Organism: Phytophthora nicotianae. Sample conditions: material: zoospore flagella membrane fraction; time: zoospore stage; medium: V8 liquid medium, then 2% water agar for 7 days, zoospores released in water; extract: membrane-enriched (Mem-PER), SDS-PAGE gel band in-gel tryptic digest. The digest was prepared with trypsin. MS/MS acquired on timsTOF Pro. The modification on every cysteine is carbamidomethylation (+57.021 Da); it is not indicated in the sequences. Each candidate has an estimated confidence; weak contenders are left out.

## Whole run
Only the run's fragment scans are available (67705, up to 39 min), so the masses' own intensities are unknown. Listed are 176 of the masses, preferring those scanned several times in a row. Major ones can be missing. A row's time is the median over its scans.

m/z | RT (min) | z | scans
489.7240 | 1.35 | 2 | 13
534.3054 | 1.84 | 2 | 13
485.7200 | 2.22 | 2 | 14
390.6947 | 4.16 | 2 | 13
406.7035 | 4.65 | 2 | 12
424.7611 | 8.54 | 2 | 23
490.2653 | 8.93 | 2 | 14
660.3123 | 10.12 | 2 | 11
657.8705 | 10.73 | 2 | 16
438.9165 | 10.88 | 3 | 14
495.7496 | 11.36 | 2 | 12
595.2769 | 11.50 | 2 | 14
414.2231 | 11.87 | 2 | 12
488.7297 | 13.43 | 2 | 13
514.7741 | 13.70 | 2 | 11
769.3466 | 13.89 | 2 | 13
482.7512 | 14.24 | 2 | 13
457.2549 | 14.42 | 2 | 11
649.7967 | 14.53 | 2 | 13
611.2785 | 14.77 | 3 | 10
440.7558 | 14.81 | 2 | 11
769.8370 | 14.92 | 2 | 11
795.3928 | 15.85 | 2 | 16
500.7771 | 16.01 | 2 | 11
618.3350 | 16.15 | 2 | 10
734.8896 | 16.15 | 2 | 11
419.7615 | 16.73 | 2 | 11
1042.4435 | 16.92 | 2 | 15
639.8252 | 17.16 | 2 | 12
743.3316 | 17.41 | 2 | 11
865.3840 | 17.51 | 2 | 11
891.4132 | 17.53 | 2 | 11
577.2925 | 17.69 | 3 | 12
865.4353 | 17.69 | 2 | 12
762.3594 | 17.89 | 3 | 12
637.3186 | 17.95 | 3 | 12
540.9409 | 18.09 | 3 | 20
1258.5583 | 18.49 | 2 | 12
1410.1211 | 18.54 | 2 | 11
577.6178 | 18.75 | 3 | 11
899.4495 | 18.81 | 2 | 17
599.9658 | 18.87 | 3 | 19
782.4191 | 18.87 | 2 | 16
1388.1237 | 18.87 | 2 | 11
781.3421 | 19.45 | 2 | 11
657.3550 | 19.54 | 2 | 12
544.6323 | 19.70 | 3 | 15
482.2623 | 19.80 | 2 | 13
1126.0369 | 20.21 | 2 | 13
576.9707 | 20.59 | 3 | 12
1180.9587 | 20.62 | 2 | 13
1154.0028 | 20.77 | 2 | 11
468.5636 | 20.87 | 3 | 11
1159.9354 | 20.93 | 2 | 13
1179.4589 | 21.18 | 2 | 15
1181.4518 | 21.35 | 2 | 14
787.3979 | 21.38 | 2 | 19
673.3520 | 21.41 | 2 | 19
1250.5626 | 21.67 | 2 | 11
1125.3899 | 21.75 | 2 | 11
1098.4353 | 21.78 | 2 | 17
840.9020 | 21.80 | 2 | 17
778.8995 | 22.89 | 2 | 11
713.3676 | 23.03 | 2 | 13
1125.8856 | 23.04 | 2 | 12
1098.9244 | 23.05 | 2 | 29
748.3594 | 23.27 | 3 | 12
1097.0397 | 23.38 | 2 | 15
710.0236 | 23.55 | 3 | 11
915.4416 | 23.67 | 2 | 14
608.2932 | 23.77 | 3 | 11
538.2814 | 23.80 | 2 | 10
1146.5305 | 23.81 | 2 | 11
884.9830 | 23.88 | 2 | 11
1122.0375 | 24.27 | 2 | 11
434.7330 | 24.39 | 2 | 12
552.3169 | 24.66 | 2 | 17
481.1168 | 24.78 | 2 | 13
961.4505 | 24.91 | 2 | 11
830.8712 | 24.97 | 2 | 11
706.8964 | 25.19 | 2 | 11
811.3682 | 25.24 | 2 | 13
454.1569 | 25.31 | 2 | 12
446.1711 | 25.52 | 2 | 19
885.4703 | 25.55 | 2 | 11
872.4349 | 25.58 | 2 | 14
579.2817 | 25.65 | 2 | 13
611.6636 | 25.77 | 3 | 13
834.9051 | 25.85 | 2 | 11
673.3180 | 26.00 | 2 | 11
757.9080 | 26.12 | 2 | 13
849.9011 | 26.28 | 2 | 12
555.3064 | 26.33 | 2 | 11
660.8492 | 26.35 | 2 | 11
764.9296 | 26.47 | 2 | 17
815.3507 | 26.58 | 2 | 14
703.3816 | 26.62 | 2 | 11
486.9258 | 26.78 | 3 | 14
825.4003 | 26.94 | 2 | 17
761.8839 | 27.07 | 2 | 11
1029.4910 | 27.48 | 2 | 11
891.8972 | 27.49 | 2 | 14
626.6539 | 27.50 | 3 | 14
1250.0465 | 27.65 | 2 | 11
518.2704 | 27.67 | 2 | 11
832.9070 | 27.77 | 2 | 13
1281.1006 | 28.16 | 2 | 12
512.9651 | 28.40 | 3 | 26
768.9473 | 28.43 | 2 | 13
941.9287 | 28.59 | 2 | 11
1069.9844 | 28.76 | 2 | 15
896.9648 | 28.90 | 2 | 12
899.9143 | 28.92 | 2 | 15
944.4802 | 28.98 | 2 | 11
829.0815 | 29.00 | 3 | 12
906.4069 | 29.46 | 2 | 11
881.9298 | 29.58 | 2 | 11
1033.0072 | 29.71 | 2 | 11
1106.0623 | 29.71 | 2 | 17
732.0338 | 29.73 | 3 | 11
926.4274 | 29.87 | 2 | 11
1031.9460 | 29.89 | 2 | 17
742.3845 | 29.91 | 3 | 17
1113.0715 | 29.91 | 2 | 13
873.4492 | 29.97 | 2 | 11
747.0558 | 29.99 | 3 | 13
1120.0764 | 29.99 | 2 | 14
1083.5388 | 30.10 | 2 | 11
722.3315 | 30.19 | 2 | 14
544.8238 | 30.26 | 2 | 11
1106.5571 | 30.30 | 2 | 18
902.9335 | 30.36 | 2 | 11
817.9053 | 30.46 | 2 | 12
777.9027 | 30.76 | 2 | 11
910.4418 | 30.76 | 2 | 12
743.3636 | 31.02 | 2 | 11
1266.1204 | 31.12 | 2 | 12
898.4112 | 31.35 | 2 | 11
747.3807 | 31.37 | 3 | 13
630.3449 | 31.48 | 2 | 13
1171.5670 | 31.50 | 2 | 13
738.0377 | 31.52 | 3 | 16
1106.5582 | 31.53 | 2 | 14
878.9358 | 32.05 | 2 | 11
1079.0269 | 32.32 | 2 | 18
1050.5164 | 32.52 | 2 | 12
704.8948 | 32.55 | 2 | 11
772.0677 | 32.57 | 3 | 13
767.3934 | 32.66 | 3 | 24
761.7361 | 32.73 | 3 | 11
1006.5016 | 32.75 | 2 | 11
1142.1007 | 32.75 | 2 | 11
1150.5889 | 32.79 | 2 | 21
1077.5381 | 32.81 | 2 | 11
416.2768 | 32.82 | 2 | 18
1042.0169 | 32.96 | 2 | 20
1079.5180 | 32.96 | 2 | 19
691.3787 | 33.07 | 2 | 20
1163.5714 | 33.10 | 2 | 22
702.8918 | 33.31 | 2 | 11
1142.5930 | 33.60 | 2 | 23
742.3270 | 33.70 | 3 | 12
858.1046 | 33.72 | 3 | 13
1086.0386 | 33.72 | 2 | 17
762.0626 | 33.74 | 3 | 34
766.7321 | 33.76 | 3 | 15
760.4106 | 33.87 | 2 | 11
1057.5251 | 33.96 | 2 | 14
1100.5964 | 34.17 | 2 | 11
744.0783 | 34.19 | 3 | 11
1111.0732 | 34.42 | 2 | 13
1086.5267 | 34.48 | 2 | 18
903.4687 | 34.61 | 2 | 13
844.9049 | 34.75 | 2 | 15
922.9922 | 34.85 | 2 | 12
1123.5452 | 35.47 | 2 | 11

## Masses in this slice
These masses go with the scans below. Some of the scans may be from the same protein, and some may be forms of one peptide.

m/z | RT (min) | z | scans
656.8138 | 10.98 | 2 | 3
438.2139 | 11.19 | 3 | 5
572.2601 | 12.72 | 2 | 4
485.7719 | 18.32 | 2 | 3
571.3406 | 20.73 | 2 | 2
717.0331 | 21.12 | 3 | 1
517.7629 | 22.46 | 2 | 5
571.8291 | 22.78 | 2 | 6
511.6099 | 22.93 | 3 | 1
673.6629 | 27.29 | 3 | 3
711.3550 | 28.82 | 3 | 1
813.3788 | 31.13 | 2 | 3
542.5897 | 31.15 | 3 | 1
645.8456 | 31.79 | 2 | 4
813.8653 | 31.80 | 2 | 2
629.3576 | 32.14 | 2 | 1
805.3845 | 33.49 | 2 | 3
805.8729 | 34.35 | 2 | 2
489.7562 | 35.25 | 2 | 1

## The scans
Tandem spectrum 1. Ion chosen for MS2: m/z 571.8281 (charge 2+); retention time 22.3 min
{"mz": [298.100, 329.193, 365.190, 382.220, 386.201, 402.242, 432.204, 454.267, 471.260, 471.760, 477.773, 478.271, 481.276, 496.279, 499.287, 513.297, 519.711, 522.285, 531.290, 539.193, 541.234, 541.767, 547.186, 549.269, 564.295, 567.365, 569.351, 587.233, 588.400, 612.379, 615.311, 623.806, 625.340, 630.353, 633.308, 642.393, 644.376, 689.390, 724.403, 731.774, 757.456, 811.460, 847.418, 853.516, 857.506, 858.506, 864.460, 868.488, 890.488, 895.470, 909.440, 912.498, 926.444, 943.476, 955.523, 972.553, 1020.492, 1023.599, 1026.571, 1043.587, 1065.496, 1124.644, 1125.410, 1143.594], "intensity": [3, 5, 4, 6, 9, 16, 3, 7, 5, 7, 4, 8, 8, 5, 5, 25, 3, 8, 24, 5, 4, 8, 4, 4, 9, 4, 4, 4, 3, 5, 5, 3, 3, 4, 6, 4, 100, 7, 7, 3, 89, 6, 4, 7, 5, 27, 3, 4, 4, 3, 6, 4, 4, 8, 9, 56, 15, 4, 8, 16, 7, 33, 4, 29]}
Ions assigned: 402.24 (y(3)); 531.29 (y(4)); 644.38 (y(5)); 757.46 (y(6)); 858.51 (y(7)); 972.55 (y(8)); 1043.59 (y(9)); 386.20 (b(4)); 499.29 (b(5)); 612.38 (b(6)); 955.52 (y(8)-NH3); 477.77 (y(8)-H2O^2); 478.27 (y(8)-NH3^2); 1026.57 (y(9)-NH3); 513.30 (y(9)-H2O^2); 481.28 (b(5)-H2O)
Candidate peptides:
- VANTLLQ[+0.9840]QVR	95%

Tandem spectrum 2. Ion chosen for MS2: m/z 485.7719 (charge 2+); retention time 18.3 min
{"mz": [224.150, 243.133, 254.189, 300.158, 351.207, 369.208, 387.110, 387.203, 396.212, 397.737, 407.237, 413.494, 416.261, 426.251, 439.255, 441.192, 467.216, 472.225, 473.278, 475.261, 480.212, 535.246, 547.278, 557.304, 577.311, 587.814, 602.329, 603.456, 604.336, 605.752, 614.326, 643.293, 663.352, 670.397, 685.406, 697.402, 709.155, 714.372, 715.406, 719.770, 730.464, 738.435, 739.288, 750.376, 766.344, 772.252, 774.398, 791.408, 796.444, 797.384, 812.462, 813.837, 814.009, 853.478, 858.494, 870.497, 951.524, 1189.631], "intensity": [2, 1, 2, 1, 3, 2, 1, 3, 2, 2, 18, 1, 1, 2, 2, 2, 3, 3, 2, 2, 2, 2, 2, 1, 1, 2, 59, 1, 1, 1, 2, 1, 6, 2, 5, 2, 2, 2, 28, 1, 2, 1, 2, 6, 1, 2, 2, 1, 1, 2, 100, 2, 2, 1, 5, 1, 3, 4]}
Ions assigned: 416.26 (y(3)); 602.33 (y(5)); 715.41 (y(6)); 812.46 (y(7)); 369.21 (b(4)); 697.40 (y(6)-H2O); 397.74 (y(7)-H2O^2); 351.21 (b(4)-H2O)
Candidate peptides:
- SAPLDALQR	95%

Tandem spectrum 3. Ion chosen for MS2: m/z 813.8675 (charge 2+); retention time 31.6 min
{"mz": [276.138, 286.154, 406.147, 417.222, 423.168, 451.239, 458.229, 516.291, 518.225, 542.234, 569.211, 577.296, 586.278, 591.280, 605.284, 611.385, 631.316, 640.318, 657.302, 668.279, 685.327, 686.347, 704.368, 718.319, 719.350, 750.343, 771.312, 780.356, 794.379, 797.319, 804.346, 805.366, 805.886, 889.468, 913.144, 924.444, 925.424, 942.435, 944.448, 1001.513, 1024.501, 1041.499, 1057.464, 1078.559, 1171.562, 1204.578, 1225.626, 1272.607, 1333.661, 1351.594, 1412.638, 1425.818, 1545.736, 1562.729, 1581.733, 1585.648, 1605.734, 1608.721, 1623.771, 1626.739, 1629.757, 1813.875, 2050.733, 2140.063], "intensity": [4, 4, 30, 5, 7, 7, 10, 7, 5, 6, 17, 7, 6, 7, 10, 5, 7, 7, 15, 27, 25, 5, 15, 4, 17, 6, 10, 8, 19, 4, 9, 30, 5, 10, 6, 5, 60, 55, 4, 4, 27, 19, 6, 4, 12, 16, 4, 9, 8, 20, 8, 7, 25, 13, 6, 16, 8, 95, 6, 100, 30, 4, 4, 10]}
Ions assigned: 685.33 (y(5)); 942.44 (y(7)); 1041.50 (y(8)); 1204.58 (y(9)); 1351.59 (y(10)); 276.14 (b(2)); 423.17 (b(3)); 406.15 (b(3)-NH3); 569.21 (b(4)-NH3); 668.28 (b(5)-NH3); 750.34 (b(6)-CH4SO); 797.32 (b(6)-NH3); 805.37 (precursor-NH3^2)
Candidate peptides:
- QFM[+15.9949]YVEQSFFQ[+0.9840]R	65%

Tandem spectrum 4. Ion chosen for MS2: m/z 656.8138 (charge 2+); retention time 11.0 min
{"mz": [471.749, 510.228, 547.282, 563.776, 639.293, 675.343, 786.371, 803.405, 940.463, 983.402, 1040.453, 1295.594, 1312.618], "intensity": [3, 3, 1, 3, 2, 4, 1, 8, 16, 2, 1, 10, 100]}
Ions assigned: 547.28 (y(5)); 675.34 (y(6)); 803.41 (y(7)); 940.46 (y(8)); 563.78 (y(9)^2); 510.23 (b(3)); 786.37 (y(7)-NH3); 1312.62 (precursor)
Candidate peptides:
- WWHQQGSEVR	99%

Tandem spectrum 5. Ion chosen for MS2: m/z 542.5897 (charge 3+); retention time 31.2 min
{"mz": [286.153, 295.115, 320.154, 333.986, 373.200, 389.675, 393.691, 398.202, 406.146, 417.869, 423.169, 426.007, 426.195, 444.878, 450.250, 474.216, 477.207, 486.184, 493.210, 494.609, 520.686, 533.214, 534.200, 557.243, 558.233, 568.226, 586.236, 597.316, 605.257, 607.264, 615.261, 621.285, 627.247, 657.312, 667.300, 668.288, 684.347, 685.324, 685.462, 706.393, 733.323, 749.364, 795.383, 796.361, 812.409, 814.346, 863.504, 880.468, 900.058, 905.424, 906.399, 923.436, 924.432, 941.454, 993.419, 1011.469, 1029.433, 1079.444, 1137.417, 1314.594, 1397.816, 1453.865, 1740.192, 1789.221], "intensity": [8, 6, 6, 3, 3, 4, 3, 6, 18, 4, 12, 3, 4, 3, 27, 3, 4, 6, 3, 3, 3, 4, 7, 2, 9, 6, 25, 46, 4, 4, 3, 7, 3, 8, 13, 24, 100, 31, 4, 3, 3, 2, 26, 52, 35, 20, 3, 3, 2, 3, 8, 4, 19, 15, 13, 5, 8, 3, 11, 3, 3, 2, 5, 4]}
Ions assigned: 450.25 (y(3)); 597.32 (y(4)); 684.35 (y(5)); 812.41 (y(6)); 941.45 (y(7)); 423.17 (b(3)); 586.24 (b(4)); 814.35 (b(6)); 1029.43 (b(8)); 286.15 (y(2)-NH3); 795.38 (y(6)-NH3); 923.44 (y(7)-H2O); 924.43 (y(7)-NH3); 406.15 (b(3)-NH3); 568.23 (b(4)-H2O); 667.30 (b(5)-H2O); 557.24 (FM[+15.9949]YV internal)
Candidate peptides:
- QFM[+15.9949]YVEQSFFQR	99%

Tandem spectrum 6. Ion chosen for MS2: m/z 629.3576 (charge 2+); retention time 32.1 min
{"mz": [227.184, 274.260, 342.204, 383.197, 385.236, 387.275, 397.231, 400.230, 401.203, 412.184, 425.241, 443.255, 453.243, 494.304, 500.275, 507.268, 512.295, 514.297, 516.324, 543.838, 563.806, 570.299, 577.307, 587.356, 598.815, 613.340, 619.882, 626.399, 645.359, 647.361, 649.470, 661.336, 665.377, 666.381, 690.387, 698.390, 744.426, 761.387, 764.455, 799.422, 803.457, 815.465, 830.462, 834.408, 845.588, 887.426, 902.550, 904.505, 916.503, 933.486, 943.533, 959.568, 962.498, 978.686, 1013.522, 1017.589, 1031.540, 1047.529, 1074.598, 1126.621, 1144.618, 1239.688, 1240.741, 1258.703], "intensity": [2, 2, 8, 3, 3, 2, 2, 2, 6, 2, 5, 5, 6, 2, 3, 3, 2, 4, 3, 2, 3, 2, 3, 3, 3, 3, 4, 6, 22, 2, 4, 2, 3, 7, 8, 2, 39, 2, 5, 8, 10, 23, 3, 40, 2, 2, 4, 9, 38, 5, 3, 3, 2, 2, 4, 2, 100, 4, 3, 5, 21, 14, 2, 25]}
Ions assigned: 387.28 (y(3)); 516.32 (y(4)); 645.36 (y(5)); 744.43 (y(6)); 815.47 (y(7)); 916.50 (y(8)); 1031.54 (y(9)); 1144.62 (y(10)); 342.20 (b(3)); 443.26 (b(4)); 514.30 (b(5)); 1013.52 (y(9)-H2O); 507.27 (y(9)-H2O^2); 1126.62 (y(10)-H2O); 563.81 (y(10)-H2O^2); 425.24 (b(4)-H2O); 401.20 (LDTA internal)
Candidate peptides:
- ILDTAVEELVR	99%

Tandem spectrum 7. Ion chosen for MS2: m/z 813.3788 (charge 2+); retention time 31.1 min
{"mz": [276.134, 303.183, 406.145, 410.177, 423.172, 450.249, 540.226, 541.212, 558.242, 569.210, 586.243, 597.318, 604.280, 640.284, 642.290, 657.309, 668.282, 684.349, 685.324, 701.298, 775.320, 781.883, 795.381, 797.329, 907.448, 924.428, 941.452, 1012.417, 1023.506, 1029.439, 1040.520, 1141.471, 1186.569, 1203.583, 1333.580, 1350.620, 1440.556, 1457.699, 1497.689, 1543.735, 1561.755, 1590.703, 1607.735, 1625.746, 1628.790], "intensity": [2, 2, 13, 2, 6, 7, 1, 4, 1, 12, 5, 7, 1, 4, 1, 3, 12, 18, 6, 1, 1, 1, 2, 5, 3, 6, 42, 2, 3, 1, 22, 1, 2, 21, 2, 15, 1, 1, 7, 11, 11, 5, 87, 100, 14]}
The same neutral mass as scan 5, in a different charge state and at about the same time. The peaks in common include that scan's b(3), b(8), y(3), y(4), y(5) and y(7).
Ions assigned: 450.25 (y(3)); 597.32 (y(4)); 684.35 (y(5)); 941.45 (y(7)); 1040.52 (y(8)); 1203.58 (y(9)); 1350.62 (y(10)); 1497.69 (y(11)); 276.13 (b(2)); 423.17 (b(3)); 1029.44 (b(8)); 795.38 (y(6)-NH3); 924.43 (y(7)-NH3); 406.15 (b(3)-NH3); 569.21 (b(4)-NH3); 668.28 (b(5)-NH3); 1012.42 (b(8)-NH3); 1625.75 (precursor); 410.18 (M[+15.9949]YV internal)
Candidate peptides:
- QFM[+15.9949]YVEQSFFQR	99%

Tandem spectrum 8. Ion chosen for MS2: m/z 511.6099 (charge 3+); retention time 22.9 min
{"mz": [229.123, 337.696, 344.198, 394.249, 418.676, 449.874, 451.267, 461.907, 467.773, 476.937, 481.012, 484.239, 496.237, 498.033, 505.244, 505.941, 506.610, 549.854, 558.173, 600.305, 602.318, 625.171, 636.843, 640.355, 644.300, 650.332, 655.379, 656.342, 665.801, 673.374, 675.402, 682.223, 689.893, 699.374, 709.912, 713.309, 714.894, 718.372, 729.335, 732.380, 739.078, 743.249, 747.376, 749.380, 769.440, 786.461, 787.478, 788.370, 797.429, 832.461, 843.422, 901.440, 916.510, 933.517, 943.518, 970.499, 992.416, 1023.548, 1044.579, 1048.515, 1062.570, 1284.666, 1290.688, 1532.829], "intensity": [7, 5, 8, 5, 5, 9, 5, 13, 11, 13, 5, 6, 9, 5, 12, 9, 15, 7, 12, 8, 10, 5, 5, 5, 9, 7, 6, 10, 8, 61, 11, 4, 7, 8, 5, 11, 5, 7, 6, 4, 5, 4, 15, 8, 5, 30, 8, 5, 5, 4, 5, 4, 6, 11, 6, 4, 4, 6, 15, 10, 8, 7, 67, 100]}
Ions assigned: 673.37 (y(5)); 786.46 (y(6)); 933.52 (y(7)); 1062.57 (y(8)); 1290.69 (y(10)); 600.31 (b(5)); 747.38 (b(6)); 655.38 (y(5)-H2O); 656.34 (y(5)-NH3); 769.44 (y(6)-NH3); 916.51 (y(7)-NH3); 1044.58 (y(8)-H2O); 636.84 (y(10)-H2O^2); 843.42 (b(7)-NH3); 505.94 (precursor-NH3^3); 1532.83 (precursor)
Candidate peptides:
- NKDLEFIWRPSK	90%

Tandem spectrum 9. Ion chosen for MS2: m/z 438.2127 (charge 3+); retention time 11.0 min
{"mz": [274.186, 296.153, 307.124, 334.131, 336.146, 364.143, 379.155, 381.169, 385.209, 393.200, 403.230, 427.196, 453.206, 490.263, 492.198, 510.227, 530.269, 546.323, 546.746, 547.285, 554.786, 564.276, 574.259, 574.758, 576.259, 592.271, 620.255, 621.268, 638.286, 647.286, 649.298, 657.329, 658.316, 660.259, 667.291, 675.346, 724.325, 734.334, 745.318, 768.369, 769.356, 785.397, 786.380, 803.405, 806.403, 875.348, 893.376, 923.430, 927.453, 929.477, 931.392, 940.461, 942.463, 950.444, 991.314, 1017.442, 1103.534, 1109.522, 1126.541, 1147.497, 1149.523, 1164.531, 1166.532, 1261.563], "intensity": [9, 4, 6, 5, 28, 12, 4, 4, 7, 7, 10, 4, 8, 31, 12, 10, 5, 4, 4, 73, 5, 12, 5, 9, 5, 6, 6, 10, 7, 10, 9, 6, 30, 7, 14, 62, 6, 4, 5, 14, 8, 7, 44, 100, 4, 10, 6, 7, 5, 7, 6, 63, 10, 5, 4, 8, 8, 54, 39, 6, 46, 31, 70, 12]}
The same neutral mass as scan 4, at another charge and at about the same time. The peaks in common include that scan's b(3), y(5), y(6), y(7) and y(8).
Ions assigned: 274.19 (y(2)); 403.23 (y(3)); 490.26 (y(4)); 547.29 (y(5)); 675.35 (y(6)); 803.41 (y(7)); 940.46 (y(8)); 1126.54 (y(9)); 510.23 (b(3)); 638.29 (b(4)); 657.33 (y(6)-H2O); 658.32 (y(6)-NH3); 785.40 (y(7)-H2O); 786.38 (y(7)-NH3); 393.20 (y(7)-H2O^2); 923.43 (y(8)-NH3); 1109.52 (y(9)-NH3); 893.38 (b(7)-NH3)
Candidate peptides:
- WWHQQGSEVR	99%

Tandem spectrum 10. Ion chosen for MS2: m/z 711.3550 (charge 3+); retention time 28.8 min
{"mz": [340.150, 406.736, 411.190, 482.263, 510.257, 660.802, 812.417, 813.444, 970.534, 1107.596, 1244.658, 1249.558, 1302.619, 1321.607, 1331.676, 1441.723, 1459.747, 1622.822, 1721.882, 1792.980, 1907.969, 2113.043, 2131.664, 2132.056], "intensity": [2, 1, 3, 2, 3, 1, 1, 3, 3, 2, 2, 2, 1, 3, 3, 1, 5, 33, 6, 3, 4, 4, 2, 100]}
Ions assigned: 406.74 (y(7)^2); 970.53 (y(9)); 1107.60 (y(10)); 1244.66 (y(11)); 1331.68 (y(12)); 1459.75 (y(13)); 1622.82 (y(14)); 1721.88 (y(15)); 1907.97 (y(17)); 340.15 (b(3)); 411.19 (b(4)); 510.26 (b(5)); 1249.56 (b(11)); 660.80 (b(12)^2); 1441.72 (y(13)-H2O); 482.26 (a(5)); 2132.06 (precursor)
Candidate peptides:
- [-17.0265]-QLDAVYQSHHSAPLDALQR	99%

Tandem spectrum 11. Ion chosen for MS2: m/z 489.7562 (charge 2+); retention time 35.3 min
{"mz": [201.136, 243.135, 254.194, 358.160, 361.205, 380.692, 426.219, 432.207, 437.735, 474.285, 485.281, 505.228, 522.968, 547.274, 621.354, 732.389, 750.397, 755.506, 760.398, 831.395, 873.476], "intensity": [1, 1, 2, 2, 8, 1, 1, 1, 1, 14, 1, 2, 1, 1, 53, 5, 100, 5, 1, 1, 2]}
Ions assigned: 361.21 (y(2)); 474.29 (y(3)); 621.35 (y(4)); 750.40 (y(5)); 358.16 (b(3)); 505.23 (b(4)); 732.39 (y(5)-H2O); 243.14 (LE internal)
Candidate peptides:
- DLEFIWR	98%

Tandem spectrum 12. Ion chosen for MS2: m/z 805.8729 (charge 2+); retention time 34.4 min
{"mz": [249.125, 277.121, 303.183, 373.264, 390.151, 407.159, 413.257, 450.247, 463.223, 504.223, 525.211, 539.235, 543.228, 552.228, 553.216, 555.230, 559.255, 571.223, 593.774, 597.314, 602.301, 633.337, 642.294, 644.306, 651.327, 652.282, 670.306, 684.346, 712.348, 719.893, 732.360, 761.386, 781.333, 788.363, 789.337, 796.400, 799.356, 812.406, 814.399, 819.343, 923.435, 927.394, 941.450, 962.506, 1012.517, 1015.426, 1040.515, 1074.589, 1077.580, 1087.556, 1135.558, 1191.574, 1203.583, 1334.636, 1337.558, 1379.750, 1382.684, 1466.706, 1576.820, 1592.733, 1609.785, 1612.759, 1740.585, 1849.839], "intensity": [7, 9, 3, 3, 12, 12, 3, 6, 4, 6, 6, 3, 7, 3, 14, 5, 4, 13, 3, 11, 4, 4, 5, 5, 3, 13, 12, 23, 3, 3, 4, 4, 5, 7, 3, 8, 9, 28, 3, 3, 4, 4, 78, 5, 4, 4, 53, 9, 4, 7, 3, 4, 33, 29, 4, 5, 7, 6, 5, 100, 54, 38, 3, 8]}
Relative to scan 7, this peptide measures about 15.01 Da lighter. Recurring here: scan 7's y(3), y(4), y(5), y(7), y(8) and y(9).
Ions assigned: 303.18 (y(2)); 450.25 (y(3)); 597.31 (y(4)); 684.35 (y(5)); 812.41 (y(6)); 941.45 (y(7)); 1040.52 (y(8)); 1203.58 (y(9)); 602.30 (y(9)^2); 1334.64 (y(10)); 277.12 (b(2)); 571.22 (b(4)); 927.39 (b(7)); 923.44 (y(7)-H2O); 593.77 (y(9)-NH3^2); 390.15 (b(3)-H2O); 553.22 (b(4)-H2O); 652.28 (b(5)-H2O); 781.33 (b(6)-H2O); 249.13 (a(2)); 543.23 (a(4))
Candidate peptides:
- Q[+0.9840]FMYVEQSFFQR	99%

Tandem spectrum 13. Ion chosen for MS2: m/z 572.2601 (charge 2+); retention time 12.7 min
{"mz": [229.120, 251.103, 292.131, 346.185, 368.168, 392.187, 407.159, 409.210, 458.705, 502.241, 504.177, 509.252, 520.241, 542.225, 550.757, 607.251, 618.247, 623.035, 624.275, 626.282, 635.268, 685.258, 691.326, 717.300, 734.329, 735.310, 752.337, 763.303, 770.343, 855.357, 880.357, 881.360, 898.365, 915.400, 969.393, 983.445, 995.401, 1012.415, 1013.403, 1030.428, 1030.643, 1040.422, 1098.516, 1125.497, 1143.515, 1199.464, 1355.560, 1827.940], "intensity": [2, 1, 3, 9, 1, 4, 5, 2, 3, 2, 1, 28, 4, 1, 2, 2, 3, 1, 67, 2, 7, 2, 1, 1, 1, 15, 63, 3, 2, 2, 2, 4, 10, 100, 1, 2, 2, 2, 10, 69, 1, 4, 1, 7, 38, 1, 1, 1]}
Ions assigned: 346.19 (y(3)); 509.25 (y(4)); 624.28 (y(5)); 752.34 (y(6)); 915.40 (y(7)); 1030.43 (y(8)); 229.12 (b(2)); 392.19 (b(3)); 520.24 (b(4)); 635.27 (b(5)); 855.36 (b(7)); 969.39 (b(8)); 607.25 (y(5)-NH3); 734.33 (y(6)-H2O); 735.31 (y(6)-NH3); 898.37 (y(7)-NH3); 1012.42 (y(8)-H2O); 1013.40 (y(8)-NH3); 502.24 (b(4)-H2O); 618.25 (b(5)-NH3); 1143.52 (precursor); 292.13 (YQ internal); 407.16 (DYQ internal)
Candidate peptides:
- IDYQDYGNR	99%

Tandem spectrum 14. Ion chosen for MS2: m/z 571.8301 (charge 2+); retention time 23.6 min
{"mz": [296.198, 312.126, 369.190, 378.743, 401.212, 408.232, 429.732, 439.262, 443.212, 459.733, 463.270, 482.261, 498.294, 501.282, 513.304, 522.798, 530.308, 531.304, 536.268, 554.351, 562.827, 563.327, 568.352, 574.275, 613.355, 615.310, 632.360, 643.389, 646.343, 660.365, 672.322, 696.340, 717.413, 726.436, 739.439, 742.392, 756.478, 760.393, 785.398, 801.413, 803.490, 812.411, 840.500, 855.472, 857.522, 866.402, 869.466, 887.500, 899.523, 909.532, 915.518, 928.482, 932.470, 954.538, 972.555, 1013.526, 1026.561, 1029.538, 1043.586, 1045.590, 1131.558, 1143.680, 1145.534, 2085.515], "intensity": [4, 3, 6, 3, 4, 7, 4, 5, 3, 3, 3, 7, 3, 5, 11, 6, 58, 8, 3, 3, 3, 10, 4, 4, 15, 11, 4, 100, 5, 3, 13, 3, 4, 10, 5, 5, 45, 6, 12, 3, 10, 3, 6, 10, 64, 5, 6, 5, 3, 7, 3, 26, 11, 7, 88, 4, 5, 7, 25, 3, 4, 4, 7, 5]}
Ions assigned: 530.31 (y(4)); 643.39 (y(5)); 756.48 (y(6)); 378.74 (y(6)^2); 857.52 (y(7)); 972.56 (y(8)); 1043.59 (y(9)); 613.36 (b(6)); 869.47 (b(8)); 739.44 (y(6)-NH3); 840.50 (y(7)-NH3); 954.54 (y(8)-H2O); 1026.56 (y(9)-NH3); 482.26 (b(5)-H2O); 562.83 (precursor-H2O^2); 563.33 (precursor-NH3^2)
Candidate peptides:
- VAN[+0.9840]TLLQQVR	99%

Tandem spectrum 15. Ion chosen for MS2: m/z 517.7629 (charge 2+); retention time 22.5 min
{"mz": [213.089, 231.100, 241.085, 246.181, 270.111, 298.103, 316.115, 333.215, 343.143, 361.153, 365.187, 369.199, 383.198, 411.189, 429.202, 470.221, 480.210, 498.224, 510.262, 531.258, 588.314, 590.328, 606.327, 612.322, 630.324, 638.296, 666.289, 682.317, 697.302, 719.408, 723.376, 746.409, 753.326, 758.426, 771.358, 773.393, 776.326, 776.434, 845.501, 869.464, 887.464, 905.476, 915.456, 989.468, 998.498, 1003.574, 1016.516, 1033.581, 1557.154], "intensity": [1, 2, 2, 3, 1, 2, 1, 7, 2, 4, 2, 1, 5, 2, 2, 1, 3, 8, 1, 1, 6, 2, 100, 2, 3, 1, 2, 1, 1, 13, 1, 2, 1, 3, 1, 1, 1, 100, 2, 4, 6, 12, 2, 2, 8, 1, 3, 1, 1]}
Ions assigned: 246.18 (y(2)); 333.22 (y(3)); 606.33 (y(5)); 719.41 (y(6)); 776.43 (y(7)); 905.48 (y(8)); 316.12 (b(3)); 429.20 (b(4)); 588.31 (y(5)-H2O); 758.43 (y(7)-H2O); 887.46 (y(8)-H2O); 241.09 (b(2)-H2O); 298.10 (b(3)-H2O); 411.19 (b(4)-H2O); 498.22 (b(5)-H2O); 231.10 (a(2)); 343.14 (SWS-H2O internal); 361.15 (SWS internal)
Candidate peptides:
- EEGLSWSVK	99%

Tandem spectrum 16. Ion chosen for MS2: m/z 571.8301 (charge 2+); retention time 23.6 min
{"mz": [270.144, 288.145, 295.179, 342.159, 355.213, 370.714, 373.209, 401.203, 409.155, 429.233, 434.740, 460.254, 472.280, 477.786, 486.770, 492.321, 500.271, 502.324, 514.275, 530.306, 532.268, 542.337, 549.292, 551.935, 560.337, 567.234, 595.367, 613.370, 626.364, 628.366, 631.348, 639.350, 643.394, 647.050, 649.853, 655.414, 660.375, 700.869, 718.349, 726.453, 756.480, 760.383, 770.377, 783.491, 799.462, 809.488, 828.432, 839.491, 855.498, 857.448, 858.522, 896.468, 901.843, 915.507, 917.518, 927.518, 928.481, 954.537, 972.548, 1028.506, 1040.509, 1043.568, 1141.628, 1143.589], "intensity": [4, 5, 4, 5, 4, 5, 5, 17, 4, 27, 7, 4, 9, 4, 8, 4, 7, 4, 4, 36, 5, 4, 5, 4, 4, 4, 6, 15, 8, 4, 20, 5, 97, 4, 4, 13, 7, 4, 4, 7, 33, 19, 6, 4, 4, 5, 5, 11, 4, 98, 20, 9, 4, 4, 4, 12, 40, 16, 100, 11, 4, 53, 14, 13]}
The same precursor as scan 14 and at about the same time. The peaks in common include that scan's y(4), y(5), y(6), y(8) and y(9).
Ions assigned: 530.31 (y(4)); 643.39 (y(5)); 756.48 (y(6)); 972.55 (y(8)); 486.77 (y(8)^2); 1043.57 (y(9)); 500.27 (b(5)); 626.36 (y(5)-NH3); 954.54 (y(8)-H2O); 472.28 (a(5)); 401.20 (AN[+0.9840]TL internal)
Candidate peptides:
- VAN[+0.9840]TLLQQVR	98%

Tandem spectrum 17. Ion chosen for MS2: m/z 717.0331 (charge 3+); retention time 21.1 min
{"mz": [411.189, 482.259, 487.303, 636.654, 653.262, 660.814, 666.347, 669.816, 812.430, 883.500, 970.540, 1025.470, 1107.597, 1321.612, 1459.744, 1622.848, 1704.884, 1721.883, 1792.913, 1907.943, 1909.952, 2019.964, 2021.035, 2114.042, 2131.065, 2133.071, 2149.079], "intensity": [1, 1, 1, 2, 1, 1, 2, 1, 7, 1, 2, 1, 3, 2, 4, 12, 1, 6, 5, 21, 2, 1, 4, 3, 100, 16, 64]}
Compared with scan 10, the neutral mass is about 17.03 Da heavier. Recurring here: scan 10's y(9), y(10), y(13), y(15) and y(17).
Ions assigned: 487.30 (y(4)); 883.50 (y(8)); 970.54 (y(9)); 1107.60 (y(10)); 666.35 (y(12)^2); 1459.74 (y(13)); 1721.88 (y(15)); 1792.91 (y(16)); 1907.94 (y(17)); 636.65 (y(17)^3); 2021.04 (y(18)); 411.19 (b(4)-NH3); 1025.47 (b(9)-NH3); 660.81 (b(12)-NH3^2); 2149.08 (precursor)
Candidate peptides:
- QLDAVYQSHHSAPLDALQR	99%

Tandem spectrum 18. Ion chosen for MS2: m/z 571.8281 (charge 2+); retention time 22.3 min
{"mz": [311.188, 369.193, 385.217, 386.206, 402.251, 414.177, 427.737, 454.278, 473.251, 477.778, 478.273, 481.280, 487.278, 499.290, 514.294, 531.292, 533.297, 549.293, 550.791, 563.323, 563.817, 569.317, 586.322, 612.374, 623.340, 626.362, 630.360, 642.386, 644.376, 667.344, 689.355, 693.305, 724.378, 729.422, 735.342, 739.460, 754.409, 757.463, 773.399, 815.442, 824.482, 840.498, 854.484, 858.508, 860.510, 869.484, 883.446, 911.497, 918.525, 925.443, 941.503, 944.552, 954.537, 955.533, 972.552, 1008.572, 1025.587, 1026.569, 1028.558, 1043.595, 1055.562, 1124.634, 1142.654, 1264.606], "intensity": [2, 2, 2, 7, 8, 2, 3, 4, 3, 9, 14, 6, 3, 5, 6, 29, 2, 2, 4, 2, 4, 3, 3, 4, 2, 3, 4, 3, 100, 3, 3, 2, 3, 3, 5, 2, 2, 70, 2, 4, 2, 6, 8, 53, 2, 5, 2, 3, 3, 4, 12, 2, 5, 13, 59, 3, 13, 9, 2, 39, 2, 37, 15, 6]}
Same precursor as scan 1 and at about the same time. The peaks in common include scan 1's b(6), y(3), y(4), y(5), y(6), y(7), y(8) and y(9).
Ions assigned: 402.25 (y(3)); 531.29 (y(4)); 644.38 (y(5)); 757.46 (y(6)); 858.51 (y(7)); 972.55 (y(8)); 1043.60 (y(9)); 386.21 (b(4)); 499.29 (b(5)); 612.37 (b(6)); 869.48 (b(8)); 385.22 (y(3)-NH3); 840.50 (y(7)-H2O); 954.54 (y(8)-H2O); 955.53 (y(8)-NH3); 477.78 (y(8)-H2O^2); 478.27 (y(8)-NH3^2); 1025.59 (y(9)-H2O); 1026.57 (y(9)-NH3); 481.28 (b(5)-H2O); 563.32 (precursor-NH3^2); 1142.65 (precursor)
Candidate peptides:
- VANTLLQ[+0.9840]QVR	98%

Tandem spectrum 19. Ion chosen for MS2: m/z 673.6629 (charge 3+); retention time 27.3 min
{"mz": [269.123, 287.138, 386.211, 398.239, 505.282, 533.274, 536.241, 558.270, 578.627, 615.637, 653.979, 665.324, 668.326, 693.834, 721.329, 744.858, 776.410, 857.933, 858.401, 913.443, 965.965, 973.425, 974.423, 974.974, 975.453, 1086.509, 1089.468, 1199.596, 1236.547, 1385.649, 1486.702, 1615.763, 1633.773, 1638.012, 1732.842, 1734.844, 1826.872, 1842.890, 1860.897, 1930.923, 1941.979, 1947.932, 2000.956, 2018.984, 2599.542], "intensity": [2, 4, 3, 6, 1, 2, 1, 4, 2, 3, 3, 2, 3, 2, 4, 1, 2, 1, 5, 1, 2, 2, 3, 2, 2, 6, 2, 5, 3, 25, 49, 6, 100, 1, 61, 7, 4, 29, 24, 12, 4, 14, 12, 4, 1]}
Ions assigned: 398.24 (y(4)); 558.27 (y(5)); 721.33 (y(6)); 858.40 (y(7)); 973.43 (y(8)); 1086.51 (y(9)); 1199.60 (y(10)); 1385.65 (y(12)); 1486.70 (y(13)); 1633.77 (y(14)); 1732.84 (y(15)); 1860.90 (y(16)); 1947.93 (y(17)); 287.14 (b(3)); 386.21 (b(4)); 533.27 (b(5)); 1615.76 (y(14)-H2O); 857.93 (y(15)-H2O^2); 1842.89 (y(16)-H2O); 1930.92 (y(17)-NH3); 965.97 (y(17)-NH3^2); 269.12 (b(3)-H2O); 505.28 (a(5))
Candidate peptides:
- ASQVFTGEIIDHYCPPGK	99%

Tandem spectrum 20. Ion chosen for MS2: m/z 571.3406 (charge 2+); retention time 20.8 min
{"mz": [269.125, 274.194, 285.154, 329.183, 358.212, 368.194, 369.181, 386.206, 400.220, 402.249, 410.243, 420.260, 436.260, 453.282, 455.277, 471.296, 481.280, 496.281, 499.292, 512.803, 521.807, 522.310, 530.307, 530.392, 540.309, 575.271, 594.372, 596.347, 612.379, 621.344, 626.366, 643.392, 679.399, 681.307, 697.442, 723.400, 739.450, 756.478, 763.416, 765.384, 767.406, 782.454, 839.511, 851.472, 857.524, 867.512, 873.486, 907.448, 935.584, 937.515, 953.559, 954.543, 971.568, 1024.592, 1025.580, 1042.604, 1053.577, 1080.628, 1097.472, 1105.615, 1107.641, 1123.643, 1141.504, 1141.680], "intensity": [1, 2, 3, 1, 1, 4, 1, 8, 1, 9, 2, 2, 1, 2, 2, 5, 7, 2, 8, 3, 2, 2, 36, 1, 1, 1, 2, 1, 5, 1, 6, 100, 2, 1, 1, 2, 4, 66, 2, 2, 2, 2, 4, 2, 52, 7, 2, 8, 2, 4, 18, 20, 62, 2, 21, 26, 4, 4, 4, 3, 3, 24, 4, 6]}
Against scan 1, the neutral mass is about 0.97 Da lighter. Recurring here: scan 1's b(4), b(5), b(6) and y(3). Shifted by that mass: that scan's y(4) to 530.31, y(5) to 643.39, y(6) to 756.48, y(7) to 857.52, y(8) to 971.57.
Ions assigned: 402.25 (y(3)); 530.31 (y(4)); 643.39 (y(5)); 756.48 (y(6)); 857.52 (y(7)); 971.57 (y(8)); 1042.60 (y(9)); 521.81 (y(9)^2); 285.15 (b(3)); 386.21 (b(4)); 499.29 (b(5)); 612.38 (b(6)); 626.37 (y(5)-NH3); 739.45 (y(6)-NH3); 839.51 (y(7)-H2O); 420.26 (y(7)-H2O^2); 953.56 (y(8)-H2O); 954.54 (y(8)-NH3); 1024.59 (y(9)-H2O); 1025.58 (y(9)-NH3); 512.80 (y(9)-H2O^2); 368.19 (b(4)-H2O); 369.18 (b(4)-NH3); 481.28 (b(5)-H2O); 851.47 (b(8)-NH3); 358.21 (a(4)); 471.30 (a(5)); 1141.68 (precursor); 329.18 (NTL internal); 400.22 (ANTL internal)
Candidate peptides:
- VANTLLQQVR	99%

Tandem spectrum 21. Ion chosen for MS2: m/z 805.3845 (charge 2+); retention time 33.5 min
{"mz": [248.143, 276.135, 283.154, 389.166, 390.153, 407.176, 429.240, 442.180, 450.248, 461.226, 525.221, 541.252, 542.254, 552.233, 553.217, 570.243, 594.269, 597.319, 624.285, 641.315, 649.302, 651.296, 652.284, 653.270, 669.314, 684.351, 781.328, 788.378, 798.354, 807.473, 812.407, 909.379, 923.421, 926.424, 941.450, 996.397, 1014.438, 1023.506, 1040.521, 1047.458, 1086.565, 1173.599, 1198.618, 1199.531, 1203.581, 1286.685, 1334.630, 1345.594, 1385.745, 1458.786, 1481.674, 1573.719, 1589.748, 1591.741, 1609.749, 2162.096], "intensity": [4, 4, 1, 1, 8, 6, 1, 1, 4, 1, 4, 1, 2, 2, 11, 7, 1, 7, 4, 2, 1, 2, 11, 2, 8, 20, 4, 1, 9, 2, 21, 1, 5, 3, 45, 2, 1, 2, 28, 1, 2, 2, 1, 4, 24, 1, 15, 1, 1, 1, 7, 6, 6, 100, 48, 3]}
Against scan 12, this peptide measures about 0.98 Da lighter. Shared peaks include that scan's y(3), y(4), y(5), y(6), y(7), y(8), y(9) and y(10). Shifted by that mass: that scan's b(4) to 570.24, b(7) to 926.42.
Ions assigned: 450.25 (y(3)); 597.32 (y(4)); 684.35 (y(5)); 812.41 (y(6)); 941.45 (y(7)); 1040.52 (y(8)); 1203.58 (y(9)); 1334.63 (y(10)); 1481.67 (y(11)); 276.14 (b(2)); 407.18 (b(3)); 570.24 (b(4)); 669.31 (b(5)); 798.35 (b(6)); 926.42 (b(7)); 1023.51 (y(8)-NH3); 389.17 (b(3)-H2O); 390.15 (b(3)-NH3); 552.23 (b(4)-H2O); 553.22 (b(4)-NH3); 651.30 (b(5)-H2O); 652.28 (b(5)-NH3); 781.33 (b(6)-NH3); 909.38 (b(7)-NH3); 248.14 (a(2)); 641.32 (a(5)); 1609.75 (precursor); 442.18 (FMY internal); 541.25 (FMYV internal)
Candidate peptides:
- QFMYVEQSFFQR	99%

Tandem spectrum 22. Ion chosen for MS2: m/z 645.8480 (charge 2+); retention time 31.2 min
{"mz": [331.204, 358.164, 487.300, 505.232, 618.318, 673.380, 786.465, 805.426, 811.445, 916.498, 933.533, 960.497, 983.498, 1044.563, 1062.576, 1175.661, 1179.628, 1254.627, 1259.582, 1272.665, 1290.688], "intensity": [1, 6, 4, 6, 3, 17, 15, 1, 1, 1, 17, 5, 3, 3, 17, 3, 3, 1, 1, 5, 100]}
Against scan 8, this peptide measures about 242.13 Da lighter. Recurring here: that scan's y(5), y(6), y(7) and y(8).
Ions assigned: 487.30 (y(4)); 673.38 (y(5)); 786.47 (y(6)); 933.53 (y(7)); 1062.58 (y(8)); 1175.66 (y(9)); 358.16 (b(3)); 505.23 (b(4)); 618.32 (b(5)); 960.50 (b(7)); 1044.56 (y(8)-H2O); 1290.69 (precursor)
Candidate peptides:
- DLEFIWRPSK	99%

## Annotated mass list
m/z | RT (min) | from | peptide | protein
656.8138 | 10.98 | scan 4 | WWHQQGSEVR | Alpha-mannosidase (W2L8Z6)
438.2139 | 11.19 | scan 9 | WWHQQGSEVR | Alpha-mannosidase (W2L8Z6)
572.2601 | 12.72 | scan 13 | IDYQDYGNR | Alpha-mannosidase (W2L8Z6)
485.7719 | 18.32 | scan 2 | SAPLDALQR | Alpha-mannosidase (W2L8Z6)
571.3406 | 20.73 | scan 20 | VANTLLQQVR | Alpha-mannosidase (W2L8Z6)
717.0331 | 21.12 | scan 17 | QLDAVYQSHHSAPLDALQR | Alpha-mannosidase (W2L8Z6)
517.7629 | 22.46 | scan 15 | EEGLSWSVK | Alpha-mannosidase (W2L8Z6)
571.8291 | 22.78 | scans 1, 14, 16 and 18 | VAN[+0.9840]TLLQQVR | Alpha-mannosidase (W2L8Z6)
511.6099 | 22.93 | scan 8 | NKDLEFIWRPSK | Alpha-mannosidase (W2L8Z6)
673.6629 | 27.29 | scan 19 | ASQVFTGEIIDHYCPPGK | Alpha-mannosidase (W2L8Z6)
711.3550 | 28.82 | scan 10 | [-17.0265]-QLDAVYQSHHSAPLDALQR | Alpha-mannosidase (W2L8Z6)
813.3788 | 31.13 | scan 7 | QFM[+15.9949]YVEQSFFQR | Alpha-mannosidase (W2L8Z6)
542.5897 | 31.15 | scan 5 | QFM[+15.9949]YVEQSFFQR | Alpha-mannosidase (W2L8Z6)
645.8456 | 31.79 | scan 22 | DLEFIWRPSK | Alpha-mannosidase (W2L8Z6)
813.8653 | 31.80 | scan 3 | QFM[+15.9949]YVEQSFFQ[+0.9840]R (uncertain) | Alpha-mannosidase (W2L8Z6), if the peptide is right
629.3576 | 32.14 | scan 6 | ILDTAVEELVR | Alpha-mannosidase (W2L8Z6)
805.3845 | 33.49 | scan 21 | QFMYVEQSFFQR | Alpha-mannosidase (W2L8Z6)
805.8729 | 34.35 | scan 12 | Q[+0.9840]FMYVEQSFFQR | Alpha-mannosidase (W2L8Z6)
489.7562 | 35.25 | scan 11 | DLEFIWR | Alpha-mannosidase (W2L8Z6)

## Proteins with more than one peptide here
- Scans 1, 2, 4, 5, 6, 7, 8, 9, 10, 11, 12, 13, 14, 15, 16, 17, 18, 19, 20, 21 and 22: 12 peptides of Alpha-mannosidase (L917_08049, W2L8Z6). These scans cover residues 91-101, 106-127, 212-220, 223-234, 239-256, 349-357 and 388-416 of its 1043 residues. Scan 3 may belong here too.